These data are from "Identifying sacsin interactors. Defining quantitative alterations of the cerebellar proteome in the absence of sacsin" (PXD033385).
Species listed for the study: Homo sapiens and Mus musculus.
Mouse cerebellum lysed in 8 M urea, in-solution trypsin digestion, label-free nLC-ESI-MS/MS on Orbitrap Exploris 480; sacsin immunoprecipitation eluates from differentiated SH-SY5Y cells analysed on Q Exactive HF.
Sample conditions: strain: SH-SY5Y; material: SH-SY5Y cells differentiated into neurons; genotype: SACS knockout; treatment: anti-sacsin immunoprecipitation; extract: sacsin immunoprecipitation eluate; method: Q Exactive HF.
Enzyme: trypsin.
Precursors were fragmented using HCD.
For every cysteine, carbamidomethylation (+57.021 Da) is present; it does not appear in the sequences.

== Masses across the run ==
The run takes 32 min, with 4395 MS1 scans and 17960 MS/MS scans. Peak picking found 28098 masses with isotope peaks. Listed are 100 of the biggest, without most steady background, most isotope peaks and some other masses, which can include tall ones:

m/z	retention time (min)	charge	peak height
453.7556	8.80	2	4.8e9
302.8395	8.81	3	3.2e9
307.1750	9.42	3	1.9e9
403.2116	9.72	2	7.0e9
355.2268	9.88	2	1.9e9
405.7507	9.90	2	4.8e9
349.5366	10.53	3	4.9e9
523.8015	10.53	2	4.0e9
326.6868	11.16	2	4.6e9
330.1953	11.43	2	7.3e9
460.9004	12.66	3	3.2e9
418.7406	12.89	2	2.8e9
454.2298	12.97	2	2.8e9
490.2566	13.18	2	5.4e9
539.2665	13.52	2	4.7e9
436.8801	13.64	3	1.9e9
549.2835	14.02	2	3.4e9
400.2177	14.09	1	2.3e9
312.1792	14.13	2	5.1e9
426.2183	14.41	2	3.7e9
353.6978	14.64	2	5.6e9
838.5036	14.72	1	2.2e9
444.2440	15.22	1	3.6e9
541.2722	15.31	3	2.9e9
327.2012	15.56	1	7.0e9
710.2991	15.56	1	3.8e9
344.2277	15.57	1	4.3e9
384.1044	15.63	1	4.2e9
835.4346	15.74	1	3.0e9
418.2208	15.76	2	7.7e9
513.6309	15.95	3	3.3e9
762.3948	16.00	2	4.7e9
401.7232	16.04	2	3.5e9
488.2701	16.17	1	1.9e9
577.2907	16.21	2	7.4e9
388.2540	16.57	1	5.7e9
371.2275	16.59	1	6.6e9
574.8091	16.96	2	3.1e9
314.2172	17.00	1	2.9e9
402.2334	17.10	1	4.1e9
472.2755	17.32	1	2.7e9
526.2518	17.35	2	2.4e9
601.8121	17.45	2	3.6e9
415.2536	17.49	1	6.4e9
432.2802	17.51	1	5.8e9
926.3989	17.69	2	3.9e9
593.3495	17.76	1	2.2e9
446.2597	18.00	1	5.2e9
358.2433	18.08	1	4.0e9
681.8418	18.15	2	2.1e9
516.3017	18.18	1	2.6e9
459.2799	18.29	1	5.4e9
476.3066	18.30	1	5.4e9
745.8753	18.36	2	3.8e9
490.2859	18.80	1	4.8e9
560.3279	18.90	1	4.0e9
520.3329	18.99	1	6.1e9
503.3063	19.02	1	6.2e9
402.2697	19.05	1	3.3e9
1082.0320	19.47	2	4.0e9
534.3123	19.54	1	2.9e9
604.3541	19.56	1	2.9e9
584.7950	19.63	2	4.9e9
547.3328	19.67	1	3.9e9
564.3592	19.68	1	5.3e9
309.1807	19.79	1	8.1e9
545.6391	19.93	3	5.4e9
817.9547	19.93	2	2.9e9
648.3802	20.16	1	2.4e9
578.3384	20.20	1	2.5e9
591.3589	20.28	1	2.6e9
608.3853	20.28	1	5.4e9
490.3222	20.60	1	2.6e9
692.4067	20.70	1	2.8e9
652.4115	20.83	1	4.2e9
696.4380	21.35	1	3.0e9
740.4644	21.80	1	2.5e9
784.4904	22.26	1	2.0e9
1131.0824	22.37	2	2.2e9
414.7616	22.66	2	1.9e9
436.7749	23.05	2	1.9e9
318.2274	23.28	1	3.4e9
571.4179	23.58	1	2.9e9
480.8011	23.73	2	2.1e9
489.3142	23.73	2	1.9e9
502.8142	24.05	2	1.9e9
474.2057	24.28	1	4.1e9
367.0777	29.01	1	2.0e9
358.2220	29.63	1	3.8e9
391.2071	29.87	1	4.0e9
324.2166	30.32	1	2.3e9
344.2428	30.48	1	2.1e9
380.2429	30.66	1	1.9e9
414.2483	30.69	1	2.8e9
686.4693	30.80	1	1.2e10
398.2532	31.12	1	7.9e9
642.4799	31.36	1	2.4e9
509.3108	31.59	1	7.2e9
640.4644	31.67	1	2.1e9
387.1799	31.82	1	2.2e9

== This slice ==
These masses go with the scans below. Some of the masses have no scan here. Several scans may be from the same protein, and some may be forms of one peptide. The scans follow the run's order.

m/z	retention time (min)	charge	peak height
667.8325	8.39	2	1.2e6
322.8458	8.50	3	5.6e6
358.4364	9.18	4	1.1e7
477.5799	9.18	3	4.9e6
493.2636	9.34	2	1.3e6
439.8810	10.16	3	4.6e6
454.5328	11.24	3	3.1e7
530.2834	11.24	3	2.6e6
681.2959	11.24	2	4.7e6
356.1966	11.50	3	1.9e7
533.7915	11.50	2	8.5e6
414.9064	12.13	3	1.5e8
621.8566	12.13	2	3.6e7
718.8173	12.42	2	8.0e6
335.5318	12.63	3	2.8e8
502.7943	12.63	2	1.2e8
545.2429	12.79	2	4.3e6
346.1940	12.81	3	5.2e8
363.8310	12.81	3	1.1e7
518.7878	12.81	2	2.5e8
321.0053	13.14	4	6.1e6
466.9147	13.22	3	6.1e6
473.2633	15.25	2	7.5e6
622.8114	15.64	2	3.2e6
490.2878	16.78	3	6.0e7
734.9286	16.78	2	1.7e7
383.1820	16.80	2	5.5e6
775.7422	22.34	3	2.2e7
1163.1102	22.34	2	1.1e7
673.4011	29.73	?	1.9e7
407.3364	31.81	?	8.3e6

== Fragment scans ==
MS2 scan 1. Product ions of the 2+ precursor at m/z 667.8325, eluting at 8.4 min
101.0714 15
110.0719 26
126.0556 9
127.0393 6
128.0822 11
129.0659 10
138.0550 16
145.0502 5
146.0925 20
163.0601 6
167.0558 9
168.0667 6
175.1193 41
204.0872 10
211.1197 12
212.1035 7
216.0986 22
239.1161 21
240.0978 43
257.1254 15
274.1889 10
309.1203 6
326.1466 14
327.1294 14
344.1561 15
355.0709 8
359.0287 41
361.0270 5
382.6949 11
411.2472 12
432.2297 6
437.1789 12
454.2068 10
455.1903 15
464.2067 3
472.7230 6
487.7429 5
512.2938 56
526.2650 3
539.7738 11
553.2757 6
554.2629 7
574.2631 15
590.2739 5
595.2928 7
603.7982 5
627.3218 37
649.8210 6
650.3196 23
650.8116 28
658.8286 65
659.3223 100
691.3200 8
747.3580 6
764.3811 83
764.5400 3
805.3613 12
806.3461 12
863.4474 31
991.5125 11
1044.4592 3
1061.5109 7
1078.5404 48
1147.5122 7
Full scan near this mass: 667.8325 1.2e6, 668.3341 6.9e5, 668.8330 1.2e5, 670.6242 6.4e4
First choice: QQSQVHDTHVR [0.99]
Annotation: a_1 at 101.0714 | imm. H at 110.0719 | y_1 at 175.1193 | internal QS at 216.0986 | b_2-18 at 239.1161 | b_2-17 at 240.0978 | b_2 at 257.1254 | y_2 at 274.1889 | b_3-18 at 326.1466 | b_3-17 at 327.1294 | b_3 at 344.1561 | y_6(2+) at 382.6949 | y_3 at 411.2472 | y_7(2+) at 432.2297 | b_4-18 at 454.2068 | b_4-17 at 455.1903 | y_8-17(2+) at 487.7429 | y_4 at 512.2938 | y_9(2+) at 539.7738 | b_5-18 at 553.2757 | b_5-17 at 554.2629 | y_10-17(2+) at 595.2928 | y_10(2+) at 603.7982 | y_5 at 627.3218 | parent-18(2+) at 658.8286 | parent-17(2+) at 659.3223 | b_6-17 at 691.3200 | y_6-17 at 747.3580 | y_6 at 764.3811 | b_7-18 at 805.3613 | b_7-17 at 806.3461 | y_7 at 863.4474 | y_8 at 991.5125 | b_9-17 at 1044.4592 | y_9-17 at 1061.5109 | y_9 at 1078.5404

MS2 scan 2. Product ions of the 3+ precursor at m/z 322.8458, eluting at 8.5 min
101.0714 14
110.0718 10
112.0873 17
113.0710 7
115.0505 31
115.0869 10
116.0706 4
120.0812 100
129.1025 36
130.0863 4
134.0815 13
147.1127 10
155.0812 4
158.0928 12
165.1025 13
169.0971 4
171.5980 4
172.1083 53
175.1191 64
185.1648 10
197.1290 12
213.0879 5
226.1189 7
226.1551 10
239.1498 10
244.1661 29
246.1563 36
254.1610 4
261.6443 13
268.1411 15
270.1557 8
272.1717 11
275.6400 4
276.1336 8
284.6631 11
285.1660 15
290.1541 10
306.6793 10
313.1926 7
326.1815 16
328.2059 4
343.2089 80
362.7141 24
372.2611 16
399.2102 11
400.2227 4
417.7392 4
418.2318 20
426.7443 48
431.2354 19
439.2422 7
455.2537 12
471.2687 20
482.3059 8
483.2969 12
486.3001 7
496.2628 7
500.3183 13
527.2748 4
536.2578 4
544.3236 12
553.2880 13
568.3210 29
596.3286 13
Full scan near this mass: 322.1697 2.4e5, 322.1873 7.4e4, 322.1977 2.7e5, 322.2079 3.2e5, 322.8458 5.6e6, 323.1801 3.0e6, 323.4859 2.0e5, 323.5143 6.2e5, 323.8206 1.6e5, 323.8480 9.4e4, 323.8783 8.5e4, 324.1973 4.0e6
First choice: GGQRPGAPAR [0.99]
Annotation: imm. Q at 101.0714 | imm. R-17 at 112.0873 | b_2 at 115.0505 | internal PG at 155.0812 | y_1-17 at 158.0928 | internal AP at 169.0971 | y_3(2+) at 172.1083 | y_1 at 175.1191 | internal PGA at 226.1189 | y_2 at 246.1563 | internal RP at 254.1610 | b_6-18(2+) at 268.1411 | y_6(2+) at 284.6631 | internal QR at 285.1660 | y_3-17 at 326.1815 | y_3 at 343.2089 | y_7(2+) at 362.7141 | b_4 at 399.2102 | y_8-17(2+) at 418.2318 | y_8(2+) at 426.7443 | internal GQRP at 439.2422 | y_9(2+) at 455.2537 | y_5 at 471.2687 | b_5 at 496.2628 | b_6-17 at 536.2578 | b_6 at 553.2880 | y_6 at 568.3210

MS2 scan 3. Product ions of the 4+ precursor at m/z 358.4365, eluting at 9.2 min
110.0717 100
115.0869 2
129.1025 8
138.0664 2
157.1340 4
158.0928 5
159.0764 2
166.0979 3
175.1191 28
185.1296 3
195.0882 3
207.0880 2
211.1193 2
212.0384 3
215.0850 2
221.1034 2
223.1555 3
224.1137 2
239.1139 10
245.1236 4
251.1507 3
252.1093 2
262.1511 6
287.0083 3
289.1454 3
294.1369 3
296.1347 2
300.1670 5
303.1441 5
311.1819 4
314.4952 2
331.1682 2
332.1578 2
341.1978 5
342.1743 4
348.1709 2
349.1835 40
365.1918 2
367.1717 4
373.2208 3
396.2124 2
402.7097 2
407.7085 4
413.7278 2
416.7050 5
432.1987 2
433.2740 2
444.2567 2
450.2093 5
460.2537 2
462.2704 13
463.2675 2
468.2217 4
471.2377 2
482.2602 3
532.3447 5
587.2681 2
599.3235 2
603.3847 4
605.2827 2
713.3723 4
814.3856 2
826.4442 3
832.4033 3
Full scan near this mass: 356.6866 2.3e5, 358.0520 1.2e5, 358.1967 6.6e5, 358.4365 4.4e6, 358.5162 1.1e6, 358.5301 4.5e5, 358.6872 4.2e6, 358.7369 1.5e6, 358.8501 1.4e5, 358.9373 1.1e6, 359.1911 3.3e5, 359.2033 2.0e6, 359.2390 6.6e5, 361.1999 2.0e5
First choice: HTGATHLNHLSSR [0.99]
Annotation: imm. H at 110.0717 | y_1-17 at 158.0928 | internal TG at 159.0764 | y_1 at 175.1191 | a_2 at 211.1193 | b_2-18 at 221.1034 | internal HL-28 at 223.1555 | internal NH-28 at 224.1137 | b_2 at 239.1139 | y_2-17 at 245.1236 | internal HL at 251.1507 | internal NH at 252.1093 | y_2 at 262.1511 | b_6-18(2+) at 294.1369 | b_3 at 296.1347 | y_5(2+) at 300.1670 | b_6(2+) at 303.1441 | y_3-18 at 331.1682 | y_3-17 at 332.1578 | y_3 at 349.1835 | internal HLN at 365.1918 | b_4 at 367.1717 | b_8-18(2+) at 407.7085 | y_7(2+) at 413.7278 | b_8(2+) at 416.7050 | y_4-18 at 444.2567 | b_5-18 at 450.2093 | y_4 at 462.2704 | b_5 at 468.2217 | y_8(2+) at 482.2602 | b_6-18 at 587.2681 | y_5 at 599.3235 | b_6 at 605.2827 | y_6 at 713.3723 | b_8-18 at 814.3856 | y_7 at 826.4442 | b_8 at 832.4033

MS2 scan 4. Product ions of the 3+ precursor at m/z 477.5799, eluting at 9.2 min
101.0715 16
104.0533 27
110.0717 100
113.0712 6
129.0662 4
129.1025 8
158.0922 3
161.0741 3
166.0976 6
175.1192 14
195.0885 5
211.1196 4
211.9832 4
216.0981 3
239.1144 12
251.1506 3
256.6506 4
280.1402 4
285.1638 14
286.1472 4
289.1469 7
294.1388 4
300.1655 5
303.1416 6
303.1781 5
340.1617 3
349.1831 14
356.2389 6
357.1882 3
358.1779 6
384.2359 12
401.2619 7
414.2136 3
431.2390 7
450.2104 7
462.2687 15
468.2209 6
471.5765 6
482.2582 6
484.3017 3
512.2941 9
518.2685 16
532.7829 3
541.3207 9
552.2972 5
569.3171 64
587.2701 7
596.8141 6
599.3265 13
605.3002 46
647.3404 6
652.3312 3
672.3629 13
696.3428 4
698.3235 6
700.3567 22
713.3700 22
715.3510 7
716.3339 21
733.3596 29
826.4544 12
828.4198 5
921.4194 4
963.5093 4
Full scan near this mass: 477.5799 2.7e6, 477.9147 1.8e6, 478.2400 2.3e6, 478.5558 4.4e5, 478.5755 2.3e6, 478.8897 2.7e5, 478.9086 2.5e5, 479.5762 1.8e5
Same neutral mass as scan 3, in a different charge state and at about the same time. Recurring here: that scan's y_1, y_3, y_4, y_5, y_5(2+), y_6, y_7 and y_8(2+).
First choice: HTGATHLNHLSSR [0.99]
Annotation: internal GA-28 at 101.0715 | imm. H at 110.0717 | internal GA at 129.0662 | y_1-17 at 158.0922 | y_1 at 175.1192 | a_2 at 211.1196 | b_2 at 239.1144 | internal HL at 251.1506 | b_6-18(2+) at 294.1388 | y_5(2+) at 300.1655 | b_6(2+) at 303.1416 | y_3 at 349.1831 | y_6(2+) at 357.1882 | b_5-18 at 450.2104 | y_4 at 462.2687 | b_5 at 468.2209 | parent-18(3+) at 471.5765 | y_8(2+) at 482.2582 | y_9(2+) at 532.7829 | b_6-18 at 587.2701 | y_11(2+) at 596.8141 | y_5 at 599.3265 | y_12(2+) at 647.3404 | y_6-17 at 696.3428 | b_7-18 at 700.3567 | y_6 at 713.3700 | y_7 at 826.4544 | y_8 at 963.5093

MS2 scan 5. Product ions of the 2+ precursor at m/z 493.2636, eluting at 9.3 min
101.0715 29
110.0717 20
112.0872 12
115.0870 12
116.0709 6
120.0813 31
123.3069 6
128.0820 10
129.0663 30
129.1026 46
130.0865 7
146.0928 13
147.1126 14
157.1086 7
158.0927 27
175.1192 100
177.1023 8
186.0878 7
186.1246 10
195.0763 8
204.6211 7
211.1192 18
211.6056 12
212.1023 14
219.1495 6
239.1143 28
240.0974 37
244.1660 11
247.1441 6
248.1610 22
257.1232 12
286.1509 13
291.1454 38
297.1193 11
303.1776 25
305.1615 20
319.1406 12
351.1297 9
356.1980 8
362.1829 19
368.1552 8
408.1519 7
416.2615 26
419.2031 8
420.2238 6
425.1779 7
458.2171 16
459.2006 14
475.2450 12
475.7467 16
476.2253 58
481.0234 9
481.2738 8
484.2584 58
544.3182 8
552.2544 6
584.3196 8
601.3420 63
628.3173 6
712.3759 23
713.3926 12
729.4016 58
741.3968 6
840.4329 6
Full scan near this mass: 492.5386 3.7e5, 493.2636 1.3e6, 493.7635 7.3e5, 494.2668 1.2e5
First choice: QQQGQLQR [0.99]
Annotation: a_1 at 101.0715 | imm. R-17 at 112.0872 | y_1-18 at 157.1086 | y_1-17 at 158.0927 | y_1 at 175.1192 | internal QG at 186.0878 | b_2-18 at 239.1143 | b_2-17 at 240.0974 | b_2 at 257.1232 | y_2-17 at 286.1509 | y_2 at 303.1776 | b_3-17 at 368.1552 | y_3 at 416.2615 | b_4-17 at 425.1779 | parent-18(2+) at 484.2584 | y_4 at 544.3182 | b_5-18 at 552.2544 | y_5-17 at 584.3196 | y_5 at 601.3420 | y_6-17 at 712.3759 | y_6 at 729.4016 | y_7-17 at 840.4329

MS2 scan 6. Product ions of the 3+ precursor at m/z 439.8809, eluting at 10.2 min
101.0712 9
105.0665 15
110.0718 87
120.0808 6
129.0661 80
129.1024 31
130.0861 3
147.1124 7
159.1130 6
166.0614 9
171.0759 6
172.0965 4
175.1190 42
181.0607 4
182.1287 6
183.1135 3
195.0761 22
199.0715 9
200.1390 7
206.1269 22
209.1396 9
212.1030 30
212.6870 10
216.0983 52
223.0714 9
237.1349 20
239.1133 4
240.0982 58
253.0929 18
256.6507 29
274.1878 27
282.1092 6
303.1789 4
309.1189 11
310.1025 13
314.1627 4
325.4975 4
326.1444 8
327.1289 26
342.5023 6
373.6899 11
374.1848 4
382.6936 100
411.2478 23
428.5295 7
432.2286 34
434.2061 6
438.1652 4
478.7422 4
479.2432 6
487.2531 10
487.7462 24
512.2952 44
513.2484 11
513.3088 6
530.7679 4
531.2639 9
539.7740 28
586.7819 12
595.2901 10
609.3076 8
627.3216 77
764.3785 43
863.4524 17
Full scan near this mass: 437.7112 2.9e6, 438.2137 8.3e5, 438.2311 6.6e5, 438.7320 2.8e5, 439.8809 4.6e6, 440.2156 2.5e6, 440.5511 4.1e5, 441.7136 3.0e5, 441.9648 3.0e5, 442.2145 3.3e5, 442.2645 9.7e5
Against scan 1, the neutral mass is about 17.03 Da lighter. The peaks in common include that scan's y_3, y_4, y_5, y_6, y_6(2+), y_7, y_7(2+) and y_9(2+). Shifted by that mass: scan 1's b_2 to 240.0982, b_3 to 327.1289.
First choice: [Gln->pyro-Glu]-QQSQVHDTHVR [0.99]
Annotation: imm. Q at 101.0712 | imm. H at 110.0718 | y_1 at 175.1190 | y_3(2+) at 206.1269 | internal VH-28 at 209.1396 | a_2 at 212.1030 | internal QS at 216.0983 | b_2-17 at 223.0714 | internal VH at 237.1349 | internal TH at 239.1133 | b_2 at 240.0982 | internal HD at 253.0929 | y_4(2+) at 256.6507 | y_2 at 274.1878 | b_3-18 at 309.1189 | b_3-17 at 310.1025 | y_5(2+) at 314.1627 | b_3 at 327.1289 | y_6-18(2+) at 373.6899 | y_6-17(2+) at 374.1848 | y_6(2+) at 382.6936 | y_3 at 411.2478 | y_7(2+) at 432.2286 | parent-17(3+) at 434.2061 | b_4-17 at 438.1652 | y_8-18(2+) at 487.2531 | y_8-17(2+) at 487.7462 | y_4 at 512.2952 | y_9-18(2+) at 530.7679 | y_9-17(2+) at 531.2639 | y_9(2+) at 539.7740 | y_10-17(2+) at 595.2901 | y_5-18 at 609.3076 | y_5 at 627.3216 | y_6 at 764.3785 | y_7 at 863.4524

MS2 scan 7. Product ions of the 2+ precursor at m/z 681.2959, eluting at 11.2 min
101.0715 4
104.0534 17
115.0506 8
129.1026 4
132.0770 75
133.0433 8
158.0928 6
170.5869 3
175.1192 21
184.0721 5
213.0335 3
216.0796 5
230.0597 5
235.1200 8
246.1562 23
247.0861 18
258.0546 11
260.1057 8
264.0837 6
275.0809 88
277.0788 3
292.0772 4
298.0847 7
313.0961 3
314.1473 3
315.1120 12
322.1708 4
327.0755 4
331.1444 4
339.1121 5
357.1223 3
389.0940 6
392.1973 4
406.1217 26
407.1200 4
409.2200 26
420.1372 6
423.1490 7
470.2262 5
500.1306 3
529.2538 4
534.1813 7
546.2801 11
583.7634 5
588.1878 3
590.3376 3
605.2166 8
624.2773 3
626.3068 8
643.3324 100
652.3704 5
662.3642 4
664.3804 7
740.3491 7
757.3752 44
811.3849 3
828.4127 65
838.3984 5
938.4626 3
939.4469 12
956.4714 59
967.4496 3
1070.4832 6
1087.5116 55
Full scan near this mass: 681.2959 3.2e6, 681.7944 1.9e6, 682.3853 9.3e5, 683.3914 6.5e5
First choice: NCMQANPHYAR [0.99]
Annotation: imm. Q at 101.0715 | imm. M at 104.0534 | imm. C(cam) at 133.0433 | y_1-17 at 158.0928 | y_1 at 175.1192 | internal PH at 235.1200 | y_2 at 246.1562 | a_2 at 247.0861 | b_2-17 at 258.0546 | internal MQ at 260.1057 | internal CM-28 at 264.0837 | b_2 at 275.0809 | internal CM at 292.0772 | internal QAN at 314.1473 | y_5(2+) at 322.1708 | internal MQA at 331.1444 | b_3-17 at 389.0940 | y_3-17 at 392.1973 | b_3 at 406.1217 | y_3 at 409.2200 | internal CMQ at 420.1372 | y_8-17(2+) at 470.2262 | y_4-17 at 529.2538 | b_4 at 534.1813 | y_4 at 546.2801 | b_5-17 at 588.1878 | b_5 at 605.2166 | y_10(2+) at 624.2773 | y_5-17 at 626.3068 | y_5 at 643.3324 | y_6-17 at 740.3491 | y_6 at 757.3752 | y_7-17 at 811.3849 | y_7 at 828.4127 | y_8-17 at 939.4469 | y_8 at 956.4714 | y_9-17 at 1070.4832 | y_9 at 1087.5116

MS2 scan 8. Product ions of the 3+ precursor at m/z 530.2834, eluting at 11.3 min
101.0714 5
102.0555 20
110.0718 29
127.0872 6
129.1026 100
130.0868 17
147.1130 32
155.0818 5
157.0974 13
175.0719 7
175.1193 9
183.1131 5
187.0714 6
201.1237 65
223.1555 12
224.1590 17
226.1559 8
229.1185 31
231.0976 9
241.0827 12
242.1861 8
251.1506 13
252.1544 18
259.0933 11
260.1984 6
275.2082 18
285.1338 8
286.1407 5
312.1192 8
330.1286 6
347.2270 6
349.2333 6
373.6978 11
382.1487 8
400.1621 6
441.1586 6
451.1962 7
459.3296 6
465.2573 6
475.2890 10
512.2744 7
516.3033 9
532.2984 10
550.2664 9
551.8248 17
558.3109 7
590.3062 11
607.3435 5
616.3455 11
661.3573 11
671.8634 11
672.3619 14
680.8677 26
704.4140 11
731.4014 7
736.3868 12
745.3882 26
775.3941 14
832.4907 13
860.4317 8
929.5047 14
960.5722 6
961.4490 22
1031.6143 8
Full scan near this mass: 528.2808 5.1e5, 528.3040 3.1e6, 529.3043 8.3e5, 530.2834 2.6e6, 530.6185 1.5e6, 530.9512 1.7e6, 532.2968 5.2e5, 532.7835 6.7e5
First choice: VEEEAAQKNMALKK [0.99]
Annotation: imm. Q at 101.0714 | imm. E at 102.0555 | y_1-18 at 129.1026 | y_1-17 at 130.0868 | y_1 at 147.1130 | a_2 at 201.1237 | b_2 at 229.1185 | y_2 at 275.2082 | internal EEA-18 at 312.1192 | internal EEA at 330.1286 | y_4 at 459.3296 | y_9(2+) at 516.3033 | y_10(2+) at 551.8248 | y_11-18(2+) at 607.3435 | y_11(2+) at 616.3455 | y_12-18(2+) at 671.8634 | y_12-18(2+)+i at 672.3619 | y_12(2+) at 680.8677 | y_6 at 704.4140 | y_13-18(2+) at 736.3868 | y_13(2+) at 745.3882 | y_8 at 960.5722 | y_9 at 1031.6143
Likely interfering peptide: VGENADSQIK (2+, m/z 530.77): b_2 at 157.0974 | y_2 at 260.1984 | b_3 at 286.1407 | y_4 at 475.2890 | y_6 at 661.3573 | y_7 at 775.3941

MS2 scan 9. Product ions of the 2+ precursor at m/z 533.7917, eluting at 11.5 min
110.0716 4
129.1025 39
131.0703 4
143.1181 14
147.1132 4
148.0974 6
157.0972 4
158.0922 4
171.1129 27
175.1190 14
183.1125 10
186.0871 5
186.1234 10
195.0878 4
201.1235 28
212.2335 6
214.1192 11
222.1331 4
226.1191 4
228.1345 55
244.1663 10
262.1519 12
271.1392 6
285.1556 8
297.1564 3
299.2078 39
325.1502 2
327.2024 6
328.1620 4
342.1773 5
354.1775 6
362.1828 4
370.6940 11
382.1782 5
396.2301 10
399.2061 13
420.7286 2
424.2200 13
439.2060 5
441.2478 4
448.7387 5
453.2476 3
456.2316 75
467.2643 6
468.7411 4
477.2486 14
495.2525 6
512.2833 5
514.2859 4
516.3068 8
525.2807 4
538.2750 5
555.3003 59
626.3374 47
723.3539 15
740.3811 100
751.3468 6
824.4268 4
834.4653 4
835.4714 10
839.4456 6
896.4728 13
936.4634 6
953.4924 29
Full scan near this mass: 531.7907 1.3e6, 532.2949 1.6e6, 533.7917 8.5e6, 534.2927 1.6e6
First choice: LGGVNAVGHSR [0.99]
Annotation: imm. H at 110.0716 | internal GV-28 at 129.1025 | a_2 at 143.1181 | internal GV at 157.0972 | y_1-17 at 158.0922 | b_2 at 171.1129 | y_1 at 175.1190 | internal NA at 186.0871 | internal VN-28 at 186.1234 | internal GH at 195.0878 | internal VN at 214.1192 | b_3 at 228.1345 | y_2 at 262.1519 | internal GVN at 271.1392 | internal VNA at 285.1556 | a_4 at 299.2078 | b_4 at 327.2024 | internal GGVN at 328.1620 | internal GVNA at 342.1773 | y_7-17(2+) at 362.1828 | y_7(2+) at 370.6940 | y_3 at 399.2061 | b_5-17 at 424.2200 | y_4-17 at 439.2060 | b_5 at 441.2478 | y_9(2+) at 448.7387 | y_4 at 456.2316 | y_10-17(2+) at 468.7411 | y_10(2+) at 477.2486 | b_6-17 at 495.2525 | b_6 at 512.2833 | parent-17(2+) at 525.2807 | y_5-17 at 538.2750 | y_5 at 555.3003 | y_6 at 626.3374 | y_7-17 at 723.3539 | y_7 at 740.3811 | y_8 at 839.4456 | y_9 at 896.4728 | y_10-17 at 936.4634 | y_10 at 953.4924

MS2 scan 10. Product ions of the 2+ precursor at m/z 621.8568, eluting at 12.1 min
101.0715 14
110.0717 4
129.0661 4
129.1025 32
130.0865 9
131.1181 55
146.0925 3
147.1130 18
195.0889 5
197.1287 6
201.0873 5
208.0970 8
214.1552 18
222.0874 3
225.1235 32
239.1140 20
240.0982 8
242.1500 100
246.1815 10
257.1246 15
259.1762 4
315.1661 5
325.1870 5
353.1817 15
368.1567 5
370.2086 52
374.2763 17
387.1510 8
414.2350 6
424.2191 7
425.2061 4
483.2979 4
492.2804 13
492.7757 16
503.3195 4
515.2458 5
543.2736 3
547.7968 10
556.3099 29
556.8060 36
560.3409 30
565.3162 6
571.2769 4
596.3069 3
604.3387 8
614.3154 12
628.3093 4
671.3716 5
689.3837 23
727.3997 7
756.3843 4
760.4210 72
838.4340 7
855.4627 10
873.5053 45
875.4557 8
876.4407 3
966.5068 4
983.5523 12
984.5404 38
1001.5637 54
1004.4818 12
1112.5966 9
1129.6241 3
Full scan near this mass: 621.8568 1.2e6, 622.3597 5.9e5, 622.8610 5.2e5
First choice: IQQIAEGEKVK [0.99]
Annotation: imm. Q at 101.0715 | y_1-18 at 129.1025 | y_1-17 at 130.0865 | y_1 at 147.1130 | internal AE at 201.0873 | a_2 at 214.1552 | b_2-17 at 225.1235 | b_2 at 242.1500 | y_2 at 246.1815 | internal QQ at 257.1246 | internal GEK at 315.1661 | b_3-17 at 353.1817 | b_3 at 370.2086 | y_3 at 374.2763 | internal AEGE at 387.1510 | internal GEKV at 414.2350 | b_4 at 483.2979 | y_9-18(2+) at 492.2804 | y_9-17(2+) at 492.7757 | y_4 at 503.3195 | y_10-18(2+) at 556.3099 | y_10-17(2+) at 556.8060 | y_5 at 560.3409 | y_10(2+) at 565.3162 | y_6-18 at 671.3716 | y_6 at 689.3837 | y_7 at 760.4210 | y_8 at 873.5053 | y_9-18 at 983.5523 | y_9-17 at 984.5404 | y_9 at 1001.5637 | y_10-17 at 1112.5966 | y_10 at 1129.6241

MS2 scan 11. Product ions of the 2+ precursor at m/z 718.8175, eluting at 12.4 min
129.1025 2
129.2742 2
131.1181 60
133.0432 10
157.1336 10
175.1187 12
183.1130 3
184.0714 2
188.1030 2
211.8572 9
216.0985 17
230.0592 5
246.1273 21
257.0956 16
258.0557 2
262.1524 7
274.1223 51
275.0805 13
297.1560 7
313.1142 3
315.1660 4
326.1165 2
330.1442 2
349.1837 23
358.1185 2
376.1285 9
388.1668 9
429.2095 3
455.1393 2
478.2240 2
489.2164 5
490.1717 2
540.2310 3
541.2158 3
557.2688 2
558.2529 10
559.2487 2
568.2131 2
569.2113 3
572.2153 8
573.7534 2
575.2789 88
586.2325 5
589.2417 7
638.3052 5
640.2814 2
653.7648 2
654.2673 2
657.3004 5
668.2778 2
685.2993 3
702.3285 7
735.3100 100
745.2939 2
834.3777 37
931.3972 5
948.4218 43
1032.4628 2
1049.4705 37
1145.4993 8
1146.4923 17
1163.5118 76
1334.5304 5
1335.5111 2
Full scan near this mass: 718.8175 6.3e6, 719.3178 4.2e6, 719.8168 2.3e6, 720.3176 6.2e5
First choice: LCNTNVCPESSR [0.99]
Annotation: imm. C(cam) at 133.0432 | y_1 at 175.1187 | internal NT-28 at 188.1030 | internal NT at 216.0985 | a_2 at 246.1273 | y_2 at 262.1524 | b_2 at 274.1223 | internal CN at 275.0805 | internal TNV-18 at 297.1560 | internal TNV at 315.1660 | internal NTN at 330.1442 | y_3 at 349.1837 | internal CNT-18 at 358.1185 | internal CNT at 376.1285 | b_3 at 388.1668 | internal NTNV at 429.2095 | y_4 at 478.2240 | b_4 at 489.2164 | internal CNTN at 490.1717 | y_5-18 at 557.2688 | y_5-17 at 558.2529 | y_5 at 575.2789 | b_5-17 at 586.2325 | y_11-17(2+) at 653.7648 | y_11-17(2+)+i at 654.2673 | b_6-17 at 685.2993 | b_6 at 702.3285 | y_6 at 735.3100 | y_7 at 834.3777 | y_8-17 at 931.3972 | y_8 at 948.4218 | y_9 at 1049.4705 | y_10-18 at 1145.4993 | y_10-17 at 1146.4923 | y_10 at 1163.5118

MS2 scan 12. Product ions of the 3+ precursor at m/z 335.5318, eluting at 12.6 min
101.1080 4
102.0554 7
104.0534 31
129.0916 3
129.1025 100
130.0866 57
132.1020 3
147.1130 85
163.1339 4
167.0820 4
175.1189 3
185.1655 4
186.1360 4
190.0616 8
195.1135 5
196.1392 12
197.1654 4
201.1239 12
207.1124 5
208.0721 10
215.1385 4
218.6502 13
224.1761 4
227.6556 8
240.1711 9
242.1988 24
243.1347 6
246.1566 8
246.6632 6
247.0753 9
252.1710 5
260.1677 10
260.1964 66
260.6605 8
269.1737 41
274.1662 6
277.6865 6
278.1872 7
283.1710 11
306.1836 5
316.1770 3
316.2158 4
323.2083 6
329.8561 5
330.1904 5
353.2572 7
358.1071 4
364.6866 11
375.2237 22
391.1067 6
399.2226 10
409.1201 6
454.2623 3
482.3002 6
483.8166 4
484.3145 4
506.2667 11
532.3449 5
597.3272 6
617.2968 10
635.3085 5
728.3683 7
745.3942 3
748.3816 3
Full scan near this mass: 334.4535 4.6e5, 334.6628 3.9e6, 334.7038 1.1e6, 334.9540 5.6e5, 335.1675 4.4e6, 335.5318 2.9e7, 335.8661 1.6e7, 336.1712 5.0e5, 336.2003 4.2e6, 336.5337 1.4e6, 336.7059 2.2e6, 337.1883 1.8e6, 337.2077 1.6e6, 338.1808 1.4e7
First choice: KKLEMDLK [0.99]
Annotation: a_1 at 101.1080 | imm. E at 102.0554 | imm. M at 104.0534 | b_2(2+) at 129.1025 | y_1-17 at 130.0866 | y_1 at 147.1130 | internal LE-28 at 215.1385 | b_2-17 at 240.1711 | internal LE at 243.1347 | internal MD at 247.0753 | y_2 at 260.1964 | parent-17(3+) at 329.8561 | parent-17(3+)+i at 330.1904 | b_3-17 at 353.2572 | b_6-17(2+) at 364.6866 | y_3 at 375.2237 | b_4-17 at 482.3002 | y_4 at 506.2667 | y_5-18 at 617.2968 | y_5 at 635.3085 | b_6-17 at 728.3683 | b_6 at 745.3942 | y_6 at 748.3816

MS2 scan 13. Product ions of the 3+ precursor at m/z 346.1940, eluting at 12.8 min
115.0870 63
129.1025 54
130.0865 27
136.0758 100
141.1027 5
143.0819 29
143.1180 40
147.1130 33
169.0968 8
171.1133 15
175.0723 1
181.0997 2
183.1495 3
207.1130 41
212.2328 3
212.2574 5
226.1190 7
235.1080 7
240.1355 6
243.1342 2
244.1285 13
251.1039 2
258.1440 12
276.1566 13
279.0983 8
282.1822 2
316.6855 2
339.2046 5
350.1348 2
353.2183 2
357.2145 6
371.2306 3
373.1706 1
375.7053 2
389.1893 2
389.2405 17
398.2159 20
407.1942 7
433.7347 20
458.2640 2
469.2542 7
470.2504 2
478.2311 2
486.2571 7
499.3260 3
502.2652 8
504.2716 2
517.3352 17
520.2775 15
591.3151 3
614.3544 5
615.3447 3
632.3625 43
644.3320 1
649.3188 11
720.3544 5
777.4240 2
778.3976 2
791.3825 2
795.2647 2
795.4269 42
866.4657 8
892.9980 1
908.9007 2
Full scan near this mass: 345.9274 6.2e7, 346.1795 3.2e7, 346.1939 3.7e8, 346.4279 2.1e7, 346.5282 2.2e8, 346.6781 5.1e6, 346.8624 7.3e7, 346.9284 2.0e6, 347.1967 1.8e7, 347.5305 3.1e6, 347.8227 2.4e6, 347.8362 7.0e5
First choice: VAAYDKLEK [0.99]
Annotation: internal AA-28 at 115.0870 | y_1-18 at 129.1025 | y_1-17 at 130.0865 | imm. Y at 136.0758 | internal AA at 143.0819 | a_2 at 143.1180 | y_1 at 147.1130 | b_2 at 171.1133 | internal AY-28 at 207.1130 | internal AY at 235.1080 | internal LE at 243.1342 | internal DK at 244.1285 | internal YD-28 at 251.1039 | y_2-18 at 258.1440 | y_2 at 276.1566 | internal YD at 279.0983 | y_5(2+) at 316.6855 | internal AYD at 350.1348 | internal DKL at 357.2145 | y_3-18 at 371.2306 | y_3 at 389.2405 | y_6(2+) at 398.2159 | internal YDK at 407.1942 | y_7(2+) at 433.7347 | y_8(2+) at 469.2542 | internal AYDK at 478.2311 | internal DKLE at 486.2571 | y_4-18 at 499.3260 | y_4 at 517.3352 | internal YDKL at 520.2775 | y_5-18 at 614.3544 | y_5 at 632.3625 | y_6-17 at 778.3976 | y_6 at 795.4269 | y_7 at 866.4657

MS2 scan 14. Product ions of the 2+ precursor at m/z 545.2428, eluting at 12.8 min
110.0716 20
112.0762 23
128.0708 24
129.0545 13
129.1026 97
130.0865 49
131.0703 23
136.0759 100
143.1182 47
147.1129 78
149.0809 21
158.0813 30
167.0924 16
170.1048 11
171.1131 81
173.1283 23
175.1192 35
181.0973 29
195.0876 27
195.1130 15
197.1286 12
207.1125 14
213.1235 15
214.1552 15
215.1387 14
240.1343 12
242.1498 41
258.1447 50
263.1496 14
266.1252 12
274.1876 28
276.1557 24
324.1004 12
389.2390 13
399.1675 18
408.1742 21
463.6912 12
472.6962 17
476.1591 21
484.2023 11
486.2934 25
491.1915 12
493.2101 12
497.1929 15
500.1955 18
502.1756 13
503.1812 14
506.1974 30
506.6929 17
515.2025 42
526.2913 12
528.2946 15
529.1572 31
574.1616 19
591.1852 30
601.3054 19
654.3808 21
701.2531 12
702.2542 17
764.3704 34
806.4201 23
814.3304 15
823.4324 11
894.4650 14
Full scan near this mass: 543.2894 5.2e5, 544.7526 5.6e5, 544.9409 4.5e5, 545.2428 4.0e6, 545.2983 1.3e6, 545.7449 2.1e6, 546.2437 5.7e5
Relative to scan 13, this peptide measures about 52.91 Da heavier. Recurring here: that scan's b_2, y_1, y_2 and y_3.
First choice: VAAYDKLEK + an iron(III) ion in place of three protons (+52.911 Da) (site open) [0.90]
Annotation: y_1-18 at 129.1026 | y_1-17 at 130.0865 | imm. Y at 136.0759 | a_2 at 143.1182 | y_1 at 147.1129 | b_2 at 171.1131 | a_3 at 214.1552 | b_3 at 242.1498 | y_2-18 at 258.1447 | y_2 at 276.1557 | y_3 at 389.2390 | b_6 at 701.2531 | b_7 at 814.3304

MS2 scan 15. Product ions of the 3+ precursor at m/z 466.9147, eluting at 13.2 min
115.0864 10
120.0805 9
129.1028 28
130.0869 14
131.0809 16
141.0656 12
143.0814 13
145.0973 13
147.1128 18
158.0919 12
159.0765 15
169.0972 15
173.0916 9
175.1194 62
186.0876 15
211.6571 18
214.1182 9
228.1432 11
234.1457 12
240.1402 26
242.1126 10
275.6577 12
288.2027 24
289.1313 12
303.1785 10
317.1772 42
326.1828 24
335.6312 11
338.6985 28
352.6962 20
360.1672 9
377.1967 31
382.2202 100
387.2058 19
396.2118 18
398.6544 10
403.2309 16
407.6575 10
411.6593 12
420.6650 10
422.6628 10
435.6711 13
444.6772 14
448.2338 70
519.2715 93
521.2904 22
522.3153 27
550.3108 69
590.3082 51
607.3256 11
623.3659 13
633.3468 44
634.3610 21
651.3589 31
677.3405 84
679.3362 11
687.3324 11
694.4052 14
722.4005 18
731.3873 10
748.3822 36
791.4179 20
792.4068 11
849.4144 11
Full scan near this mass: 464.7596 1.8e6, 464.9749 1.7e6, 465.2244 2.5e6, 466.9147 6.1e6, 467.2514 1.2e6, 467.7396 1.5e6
First choice: RAPGPATASAAAAMR [0.99]
Annotation: internal AA-28 at 115.0864 | internal AS-28 at 131.0809 | internal AS-18 at 141.0656 | internal AA at 143.0814 | internal AT-28 at 145.0973 | y_1-17 at 158.0919 | internal AS at 159.0765 | internal AP at 169.0972 | internal AT at 173.0916 | y_1 at 175.1194 | internal AAA at 214.1182 | b_2 at 228.1432 | b_5(2+) at 240.1402 | b_6(2+) at 275.6577 | y_2-17 at 289.1313 | b_7-18(2+) at 317.1772 | b_7(2+) at 326.1828 | b_8-18(2+) at 352.6962 | y_3-17 at 360.1672 | y_3 at 377.1967 | b_4 at 382.2202 | b_9-18(2+) at 396.2118 | y_4 at 448.2338 | y_5 at 519.2715 | a_6 at 522.3153 | b_6 at 550.3108 | y_6 at 590.3082 | a_7 at 623.3659 | b_7-18 at 633.3468 | b_7 at 651.3589 | y_7 at 677.3405 | a_8 at 694.4052 | b_8 at 722.4005 | y_8 at 748.3822 | b_9-18 at 791.4179 | b_9-17 at 792.4068

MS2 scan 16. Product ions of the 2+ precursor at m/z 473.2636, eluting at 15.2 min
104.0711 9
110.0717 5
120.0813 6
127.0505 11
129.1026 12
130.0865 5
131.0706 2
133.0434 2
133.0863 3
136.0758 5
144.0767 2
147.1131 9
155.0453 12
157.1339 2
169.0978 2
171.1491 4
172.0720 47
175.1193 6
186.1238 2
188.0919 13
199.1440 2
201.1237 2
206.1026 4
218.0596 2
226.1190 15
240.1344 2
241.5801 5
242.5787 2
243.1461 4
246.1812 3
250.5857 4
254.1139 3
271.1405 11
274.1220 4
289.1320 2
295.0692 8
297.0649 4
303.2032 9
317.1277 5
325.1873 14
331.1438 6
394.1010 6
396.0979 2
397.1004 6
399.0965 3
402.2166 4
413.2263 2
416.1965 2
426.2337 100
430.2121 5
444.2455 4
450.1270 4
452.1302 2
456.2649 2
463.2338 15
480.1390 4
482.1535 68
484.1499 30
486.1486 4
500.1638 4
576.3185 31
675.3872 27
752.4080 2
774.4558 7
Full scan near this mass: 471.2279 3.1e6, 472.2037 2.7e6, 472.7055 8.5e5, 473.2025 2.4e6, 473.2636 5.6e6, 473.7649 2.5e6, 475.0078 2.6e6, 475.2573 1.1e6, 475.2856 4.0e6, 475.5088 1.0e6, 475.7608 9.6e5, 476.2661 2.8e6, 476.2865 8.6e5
First choice: GNVVLCGVK [0.99]
Annotation: y_1-18 at 129.1026 | y_1-17 at 130.0865 | imm. C(cam) at 133.0434 | a_2 at 144.0767 | y_1 at 147.1131 | b_2-17 at 155.0453 | b_2 at 172.0720 | a_3 at 243.1461 | y_2 at 246.1812 | b_3-17 at 254.1139 | b_3 at 271.1405 | y_3 at 303.2032 | internal CGV at 317.1277 | internal LCG at 331.1438 | internal VLCG at 430.2121 | y_4 at 463.2338 | y_5 at 576.3185 | y_6 at 675.3872 | y_7 at 774.4558

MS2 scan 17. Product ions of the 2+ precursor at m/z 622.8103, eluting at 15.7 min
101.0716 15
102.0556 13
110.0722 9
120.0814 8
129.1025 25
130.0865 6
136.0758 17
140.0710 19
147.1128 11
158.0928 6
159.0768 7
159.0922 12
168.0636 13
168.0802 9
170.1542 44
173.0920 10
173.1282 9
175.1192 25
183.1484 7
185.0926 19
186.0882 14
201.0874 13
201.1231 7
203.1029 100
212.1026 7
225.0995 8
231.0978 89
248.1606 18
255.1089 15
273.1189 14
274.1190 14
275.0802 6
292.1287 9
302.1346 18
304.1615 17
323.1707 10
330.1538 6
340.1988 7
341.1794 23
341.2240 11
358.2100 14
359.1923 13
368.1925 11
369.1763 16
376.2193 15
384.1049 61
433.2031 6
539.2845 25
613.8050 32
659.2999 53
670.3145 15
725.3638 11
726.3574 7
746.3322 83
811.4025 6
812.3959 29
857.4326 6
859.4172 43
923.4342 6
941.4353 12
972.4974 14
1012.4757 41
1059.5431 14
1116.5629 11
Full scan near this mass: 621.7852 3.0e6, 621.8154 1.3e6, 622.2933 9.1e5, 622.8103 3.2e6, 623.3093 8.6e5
First choice: QGSLLSPEEER [0.99]
Annotation: a_1 at 101.0716 | imm. E at 102.0556 | a_2 at 158.0928 | y_1 at 175.1192 | b_2 at 186.0882 | b_3-18 at 255.1089 | b_3 at 273.1189 | y_2 at 304.1615 | y_5(2+) at 330.1538 | b_4-18 at 368.1925 | b_4-17 at 369.1763 | y_3 at 433.2031 | parent-18(2+) at 613.8050 | y_5 at 659.2999 | y_6 at 746.3322 | y_7 at 859.4172 | y_8 at 972.4974 | y_9 at 1059.5431 | y_10 at 1116.5629
Likely interfering peptide: TEAESWYQTK (2+, m/z 621.79): y_1 at 147.1128 | b_2 at 231.0978 | y_2 at 248.1606 | b_3 at 302.1346 | y_3 at 376.2193 | y_4 at 539.2845 | y_5 at 725.3638 | y_6 at 812.3959 | y_7 at 941.4353 | y_8 at 1012.4757

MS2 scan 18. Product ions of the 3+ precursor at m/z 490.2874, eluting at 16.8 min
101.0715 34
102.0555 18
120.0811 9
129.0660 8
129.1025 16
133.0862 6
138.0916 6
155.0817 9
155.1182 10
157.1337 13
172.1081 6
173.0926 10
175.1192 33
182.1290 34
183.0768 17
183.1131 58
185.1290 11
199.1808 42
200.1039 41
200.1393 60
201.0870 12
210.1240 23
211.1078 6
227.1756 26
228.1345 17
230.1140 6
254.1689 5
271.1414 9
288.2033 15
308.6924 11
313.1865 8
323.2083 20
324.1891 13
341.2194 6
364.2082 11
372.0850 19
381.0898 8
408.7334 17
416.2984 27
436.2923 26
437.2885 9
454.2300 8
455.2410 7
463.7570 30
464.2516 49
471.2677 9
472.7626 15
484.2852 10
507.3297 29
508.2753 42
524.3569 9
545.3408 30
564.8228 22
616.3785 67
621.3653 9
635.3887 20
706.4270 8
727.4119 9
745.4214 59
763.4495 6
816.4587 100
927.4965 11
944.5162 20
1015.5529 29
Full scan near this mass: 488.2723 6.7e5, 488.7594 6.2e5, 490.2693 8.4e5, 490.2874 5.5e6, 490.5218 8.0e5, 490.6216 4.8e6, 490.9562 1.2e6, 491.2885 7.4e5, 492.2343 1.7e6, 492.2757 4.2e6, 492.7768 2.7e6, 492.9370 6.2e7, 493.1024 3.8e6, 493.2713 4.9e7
First choice: QVLLAQAEAEKIR [0.99]
Annotation: a_1 at 101.0715 | imm. E at 102.0555 | internal LA-28 at 157.1337 | internal AQ-28 at 172.1081 | internal AE-28 at 173.0926 | y_1 at 175.1192 | internal AE-18 at 183.0768 | internal LA at 185.1290 | internal LL-28 at 199.1808 | internal AQ at 200.1039 | a_2 at 200.1393 | internal AE at 201.0870 | b_2-18 at 210.1240 | b_2-17 at 211.1078 | internal LL at 227.1756 | b_2 at 228.1345 | internal AQA at 271.1414 | y_2 at 288.2033 | y_5(2+) at 308.6924 | internal LAQ at 313.1865 | b_3-18 at 323.2083 | b_3-17 at 324.1891 | b_3 at 341.2194 | y_6-18(2+) at 364.2082 | y_7(2+) at 408.7334 | y_3 at 416.2984 | b_4-18 at 436.2923 | y_8-18(2+) at 463.7570 | y_8-17(2+) at 464.2516 | y_8(2+) at 472.7626 | parent-18(3+) at 484.2852 | b_5-18 at 507.3297 | y_9(2+) at 508.2753 | y_4 at 545.3408 | y_10(2+) at 564.8228 | y_5 at 616.3785 | y_11(2+) at 621.3653 | b_6-18 at 635.3887 | b_7-18 at 706.4270 | y_6-18 at 727.4119 | y_6 at 745.4214 | y_7 at 816.4587 | y_8-17 at 927.4965 | y_8 at 944.5162 | y_9 at 1015.5529

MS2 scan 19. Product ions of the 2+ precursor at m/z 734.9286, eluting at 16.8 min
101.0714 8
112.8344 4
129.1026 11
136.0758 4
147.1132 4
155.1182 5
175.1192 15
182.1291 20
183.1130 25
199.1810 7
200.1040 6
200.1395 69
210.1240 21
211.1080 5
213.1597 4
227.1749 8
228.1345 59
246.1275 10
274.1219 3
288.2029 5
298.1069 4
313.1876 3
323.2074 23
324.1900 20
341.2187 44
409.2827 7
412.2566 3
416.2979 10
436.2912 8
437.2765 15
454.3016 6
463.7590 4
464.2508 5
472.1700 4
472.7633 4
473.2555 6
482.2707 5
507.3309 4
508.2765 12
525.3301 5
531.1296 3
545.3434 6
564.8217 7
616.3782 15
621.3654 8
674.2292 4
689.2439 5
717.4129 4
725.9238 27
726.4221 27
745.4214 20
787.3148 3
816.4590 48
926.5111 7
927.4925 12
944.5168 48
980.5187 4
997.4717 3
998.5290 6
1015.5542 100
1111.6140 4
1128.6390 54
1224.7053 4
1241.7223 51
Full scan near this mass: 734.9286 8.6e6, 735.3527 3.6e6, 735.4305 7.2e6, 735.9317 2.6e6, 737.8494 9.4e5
The same neutral mass as scan 18, at another charge and at about the same time. Shared peaks include scan 18's y_6, y_7, y_8, y_8(2+), y_9, y_9(2+), y_10(2+) and y_11(2+).
First choice: QVLLAQAEAEKIR [0.99]
Annotation: a_1 at 101.0714 | y_1 at 175.1192 | internal LL-28 at 199.1810 | internal AQ at 200.1040 | a_2 at 200.1395 | b_2-18 at 210.1240 | b_2-17 at 211.1080 | internal VL at 213.1597 | internal LL at 227.1749 | b_2 at 228.1345 | y_2 at 288.2029 | internal LAQ at 313.1876 | b_3-18 at 323.2074 | b_3-17 at 324.1900 | b_3 at 341.2187 | y_3 at 416.2979 | b_4-18 at 436.2912 | b_4-17 at 437.2765 | b_4 at 454.3016 | y_8-18(2+) at 463.7590 | y_8-17(2+) at 464.2508 | y_8(2+) at 472.7633 | b_5-18 at 507.3309 | y_9(2+) at 508.2765 | y_4 at 545.3434 | y_10(2+) at 564.8217 | y_5 at 616.3782 | y_11(2+) at 621.3654 | parent-18(2+) at 725.9238 | parent-17(2+) at 726.4221 | y_6 at 745.4214 | y_7 at 816.4590 | y_8-18 at 926.5111 | y_8-17 at 927.4925 | y_8 at 944.5168 | y_9-17 at 998.5290 | y_9 at 1015.5542 | y_10-17 at 1111.6140 | y_10 at 1128.6390 | y_11-17 at 1224.7053 | y_11 at 1241.7223

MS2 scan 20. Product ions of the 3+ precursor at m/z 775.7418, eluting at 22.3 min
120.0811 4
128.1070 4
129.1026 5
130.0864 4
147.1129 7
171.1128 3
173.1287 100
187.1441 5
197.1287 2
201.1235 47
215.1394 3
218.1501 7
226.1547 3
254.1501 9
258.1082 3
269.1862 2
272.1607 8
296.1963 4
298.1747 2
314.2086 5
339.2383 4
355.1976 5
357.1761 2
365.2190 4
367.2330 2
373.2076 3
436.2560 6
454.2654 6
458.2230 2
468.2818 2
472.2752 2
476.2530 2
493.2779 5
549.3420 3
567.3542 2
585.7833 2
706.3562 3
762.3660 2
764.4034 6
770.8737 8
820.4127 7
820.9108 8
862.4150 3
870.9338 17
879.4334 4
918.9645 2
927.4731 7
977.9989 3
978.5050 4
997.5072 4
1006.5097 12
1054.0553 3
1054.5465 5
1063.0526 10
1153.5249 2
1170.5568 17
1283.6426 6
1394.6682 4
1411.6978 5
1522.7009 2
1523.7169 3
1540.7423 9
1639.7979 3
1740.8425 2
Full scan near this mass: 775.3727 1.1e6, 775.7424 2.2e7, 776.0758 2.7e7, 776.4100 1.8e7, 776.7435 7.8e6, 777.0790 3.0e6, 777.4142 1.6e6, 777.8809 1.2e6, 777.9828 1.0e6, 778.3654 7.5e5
First choice: SILGTLTVEQIYQDRDQFAK [0.99]
Annotation: imm. F at 120.0811 | y_1-18 at 129.1026 | y_1-17 at 130.0864 | y_1 at 147.1129 | internal LG at 171.1128 | a_2 at 173.1287 | internal TL-28 at 187.1441 | internal TL-18 at 197.1287 | b_2 at 201.1235 | internal TL at 215.1394 | y_2 at 218.1501 | internal LGT-18 at 254.1501 | internal EQ at 258.1082 | internal LGT at 272.1607 | b_3-18 at 296.1963 | b_3 at 314.2086 | internal VEQ at 357.1761 | y_3 at 365.2190 | internal GTLT at 373.2076 | b_5-18 at 454.2654 | internal TVEQ at 458.2230 | b_5 at 472.2752 | y_4-17 at 476.2530 | y_4 at 493.2779 | b_6-18 at 567.3542 | y_9(2+) at 585.7833 | y_11(2+) at 706.3562 | y_12-17(2+) at 762.3660 | y_6 at 764.4034 | y_12(2+) at 770.8737 | y_13(2+) at 820.4127 | y_13(2+)+i at 820.9108 | y_7-17 at 862.4150 | y_14(2+) at 870.9338 | y_7 at 879.4334 | y_15-17(2+) at 918.9645 | y_15(2+) at 927.4731 | y_16(2+) at 977.9989 | y_16(2+)+i at 978.5050 | y_17-18(2+) at 997.5072 | y_17(2+) at 1006.5097 | y_18-18(2+) at 1054.0553 | b_18(2+) at 1054.5465 | y_18(2+) at 1063.0526 | y_9-17 at 1153.5249 | y_9 at 1170.5568 | y_10 at 1283.6426 | y_11-17 at 1394.6682 | y_11 at 1411.6978 | y_12-17 at 1523.7169 | y_12 at 1540.7423 | y_13 at 1639.7979

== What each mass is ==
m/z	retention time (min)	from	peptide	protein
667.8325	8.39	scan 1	QQSQVHDTHVR	CRISPLD1
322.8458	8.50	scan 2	GGQRPGAPAR	THSD4
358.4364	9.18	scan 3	HTGATHLNHLSSR	KIF7
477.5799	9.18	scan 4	HTGATHLNHLSSR	KIF7
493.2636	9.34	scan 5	QQQGQLQR	KIF7
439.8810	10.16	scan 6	[Gln->pyro-Glu]-QQSQVHDTHVR	CRISPLD1
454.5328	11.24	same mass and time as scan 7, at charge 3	NCMQANPHYAR	CRISPLD1
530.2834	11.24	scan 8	VEEEAAQKNMALKK	MYH9
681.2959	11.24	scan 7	NCMQANPHYAR	CRISPLD1
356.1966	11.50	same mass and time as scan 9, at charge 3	LGGVNAVGHSR	KIF7
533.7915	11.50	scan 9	LGGVNAVGHSR	KIF7
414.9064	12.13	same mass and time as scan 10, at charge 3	IQQIAEGEKVK	FLOT2
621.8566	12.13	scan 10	IQQIAEGEKVK	FLOT2
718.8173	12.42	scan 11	LCNTNVCPESSR	THSD4
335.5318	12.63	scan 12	KKLEMDLK	MYH9
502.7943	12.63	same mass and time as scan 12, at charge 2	KKLEMDLK	MYH9
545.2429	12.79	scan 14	VAAYDKLEK and an iron(III) ion in place of three protons (+52.911 Da), position not fixed by the fragments	MYH9
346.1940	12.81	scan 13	VAAYDKLEK	MYH9
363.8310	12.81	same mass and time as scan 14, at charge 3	VAAYDKLEK, carrying an iron(III) ion in place of three protons (+52.911 Da) at an undetermined site	MYH9
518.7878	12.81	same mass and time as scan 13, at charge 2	VAAYDKLEK	MYH9
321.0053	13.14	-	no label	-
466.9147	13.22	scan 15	RAPGPATASAAAAMR	KIF7
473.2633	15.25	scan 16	GNVVLCGVK	KIF7
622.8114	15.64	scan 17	QGSLLSPEEER	KIF7
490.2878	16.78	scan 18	QVLLAQAEAEKIR	FLOT2
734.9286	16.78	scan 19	QVLLAQAEAEKIR	FLOT2
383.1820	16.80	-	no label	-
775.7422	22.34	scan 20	SILGTLTVEQIYQDRDQFAK	FLOT2
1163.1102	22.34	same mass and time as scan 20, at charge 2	SILGTLTVEQIYQDRDQFAK	FLOT2
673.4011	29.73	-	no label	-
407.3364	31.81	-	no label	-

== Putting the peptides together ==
- Scans 1, 6 and 7: 2 peptides of Cysteine-rich secretory protein LCCL domain-containing 1 (CRISPLD1, Q9H336). These scans cover residues 262-272 and 421-431 of its 500 residues.
- Scans 2 and 11: 2 peptides of Thrombospondin type-1 domain-containing protein 4 (THSD4, Q6ZMP0). These scans cover residues 89-98 and 300-311 of its 1018 residues.
- Scans 3, 4, 5, 9, 15, 16 and 17: 6 peptides of Kinesin-like protein KIF7 (KIF7, Q2M1P5). These scans cover residues 174-182, 204-216, 390-404, 833-840, 1030-1040 and 1211-1221 of its 1343 residues.
- Scans 8, 12, 13 and 14: 3 peptides of Myosin-9 (MYH9, P35579). These scans cover residues 1092-1105, 1405-1413 and 1613-1620 of its 1960 residues.
- Scans 10, 18, 19 and 20: 3 peptides of Flotillin-2 (FLOT2, Q14254). These scans cover residues 113-132 and 297-320 of its 428 residues.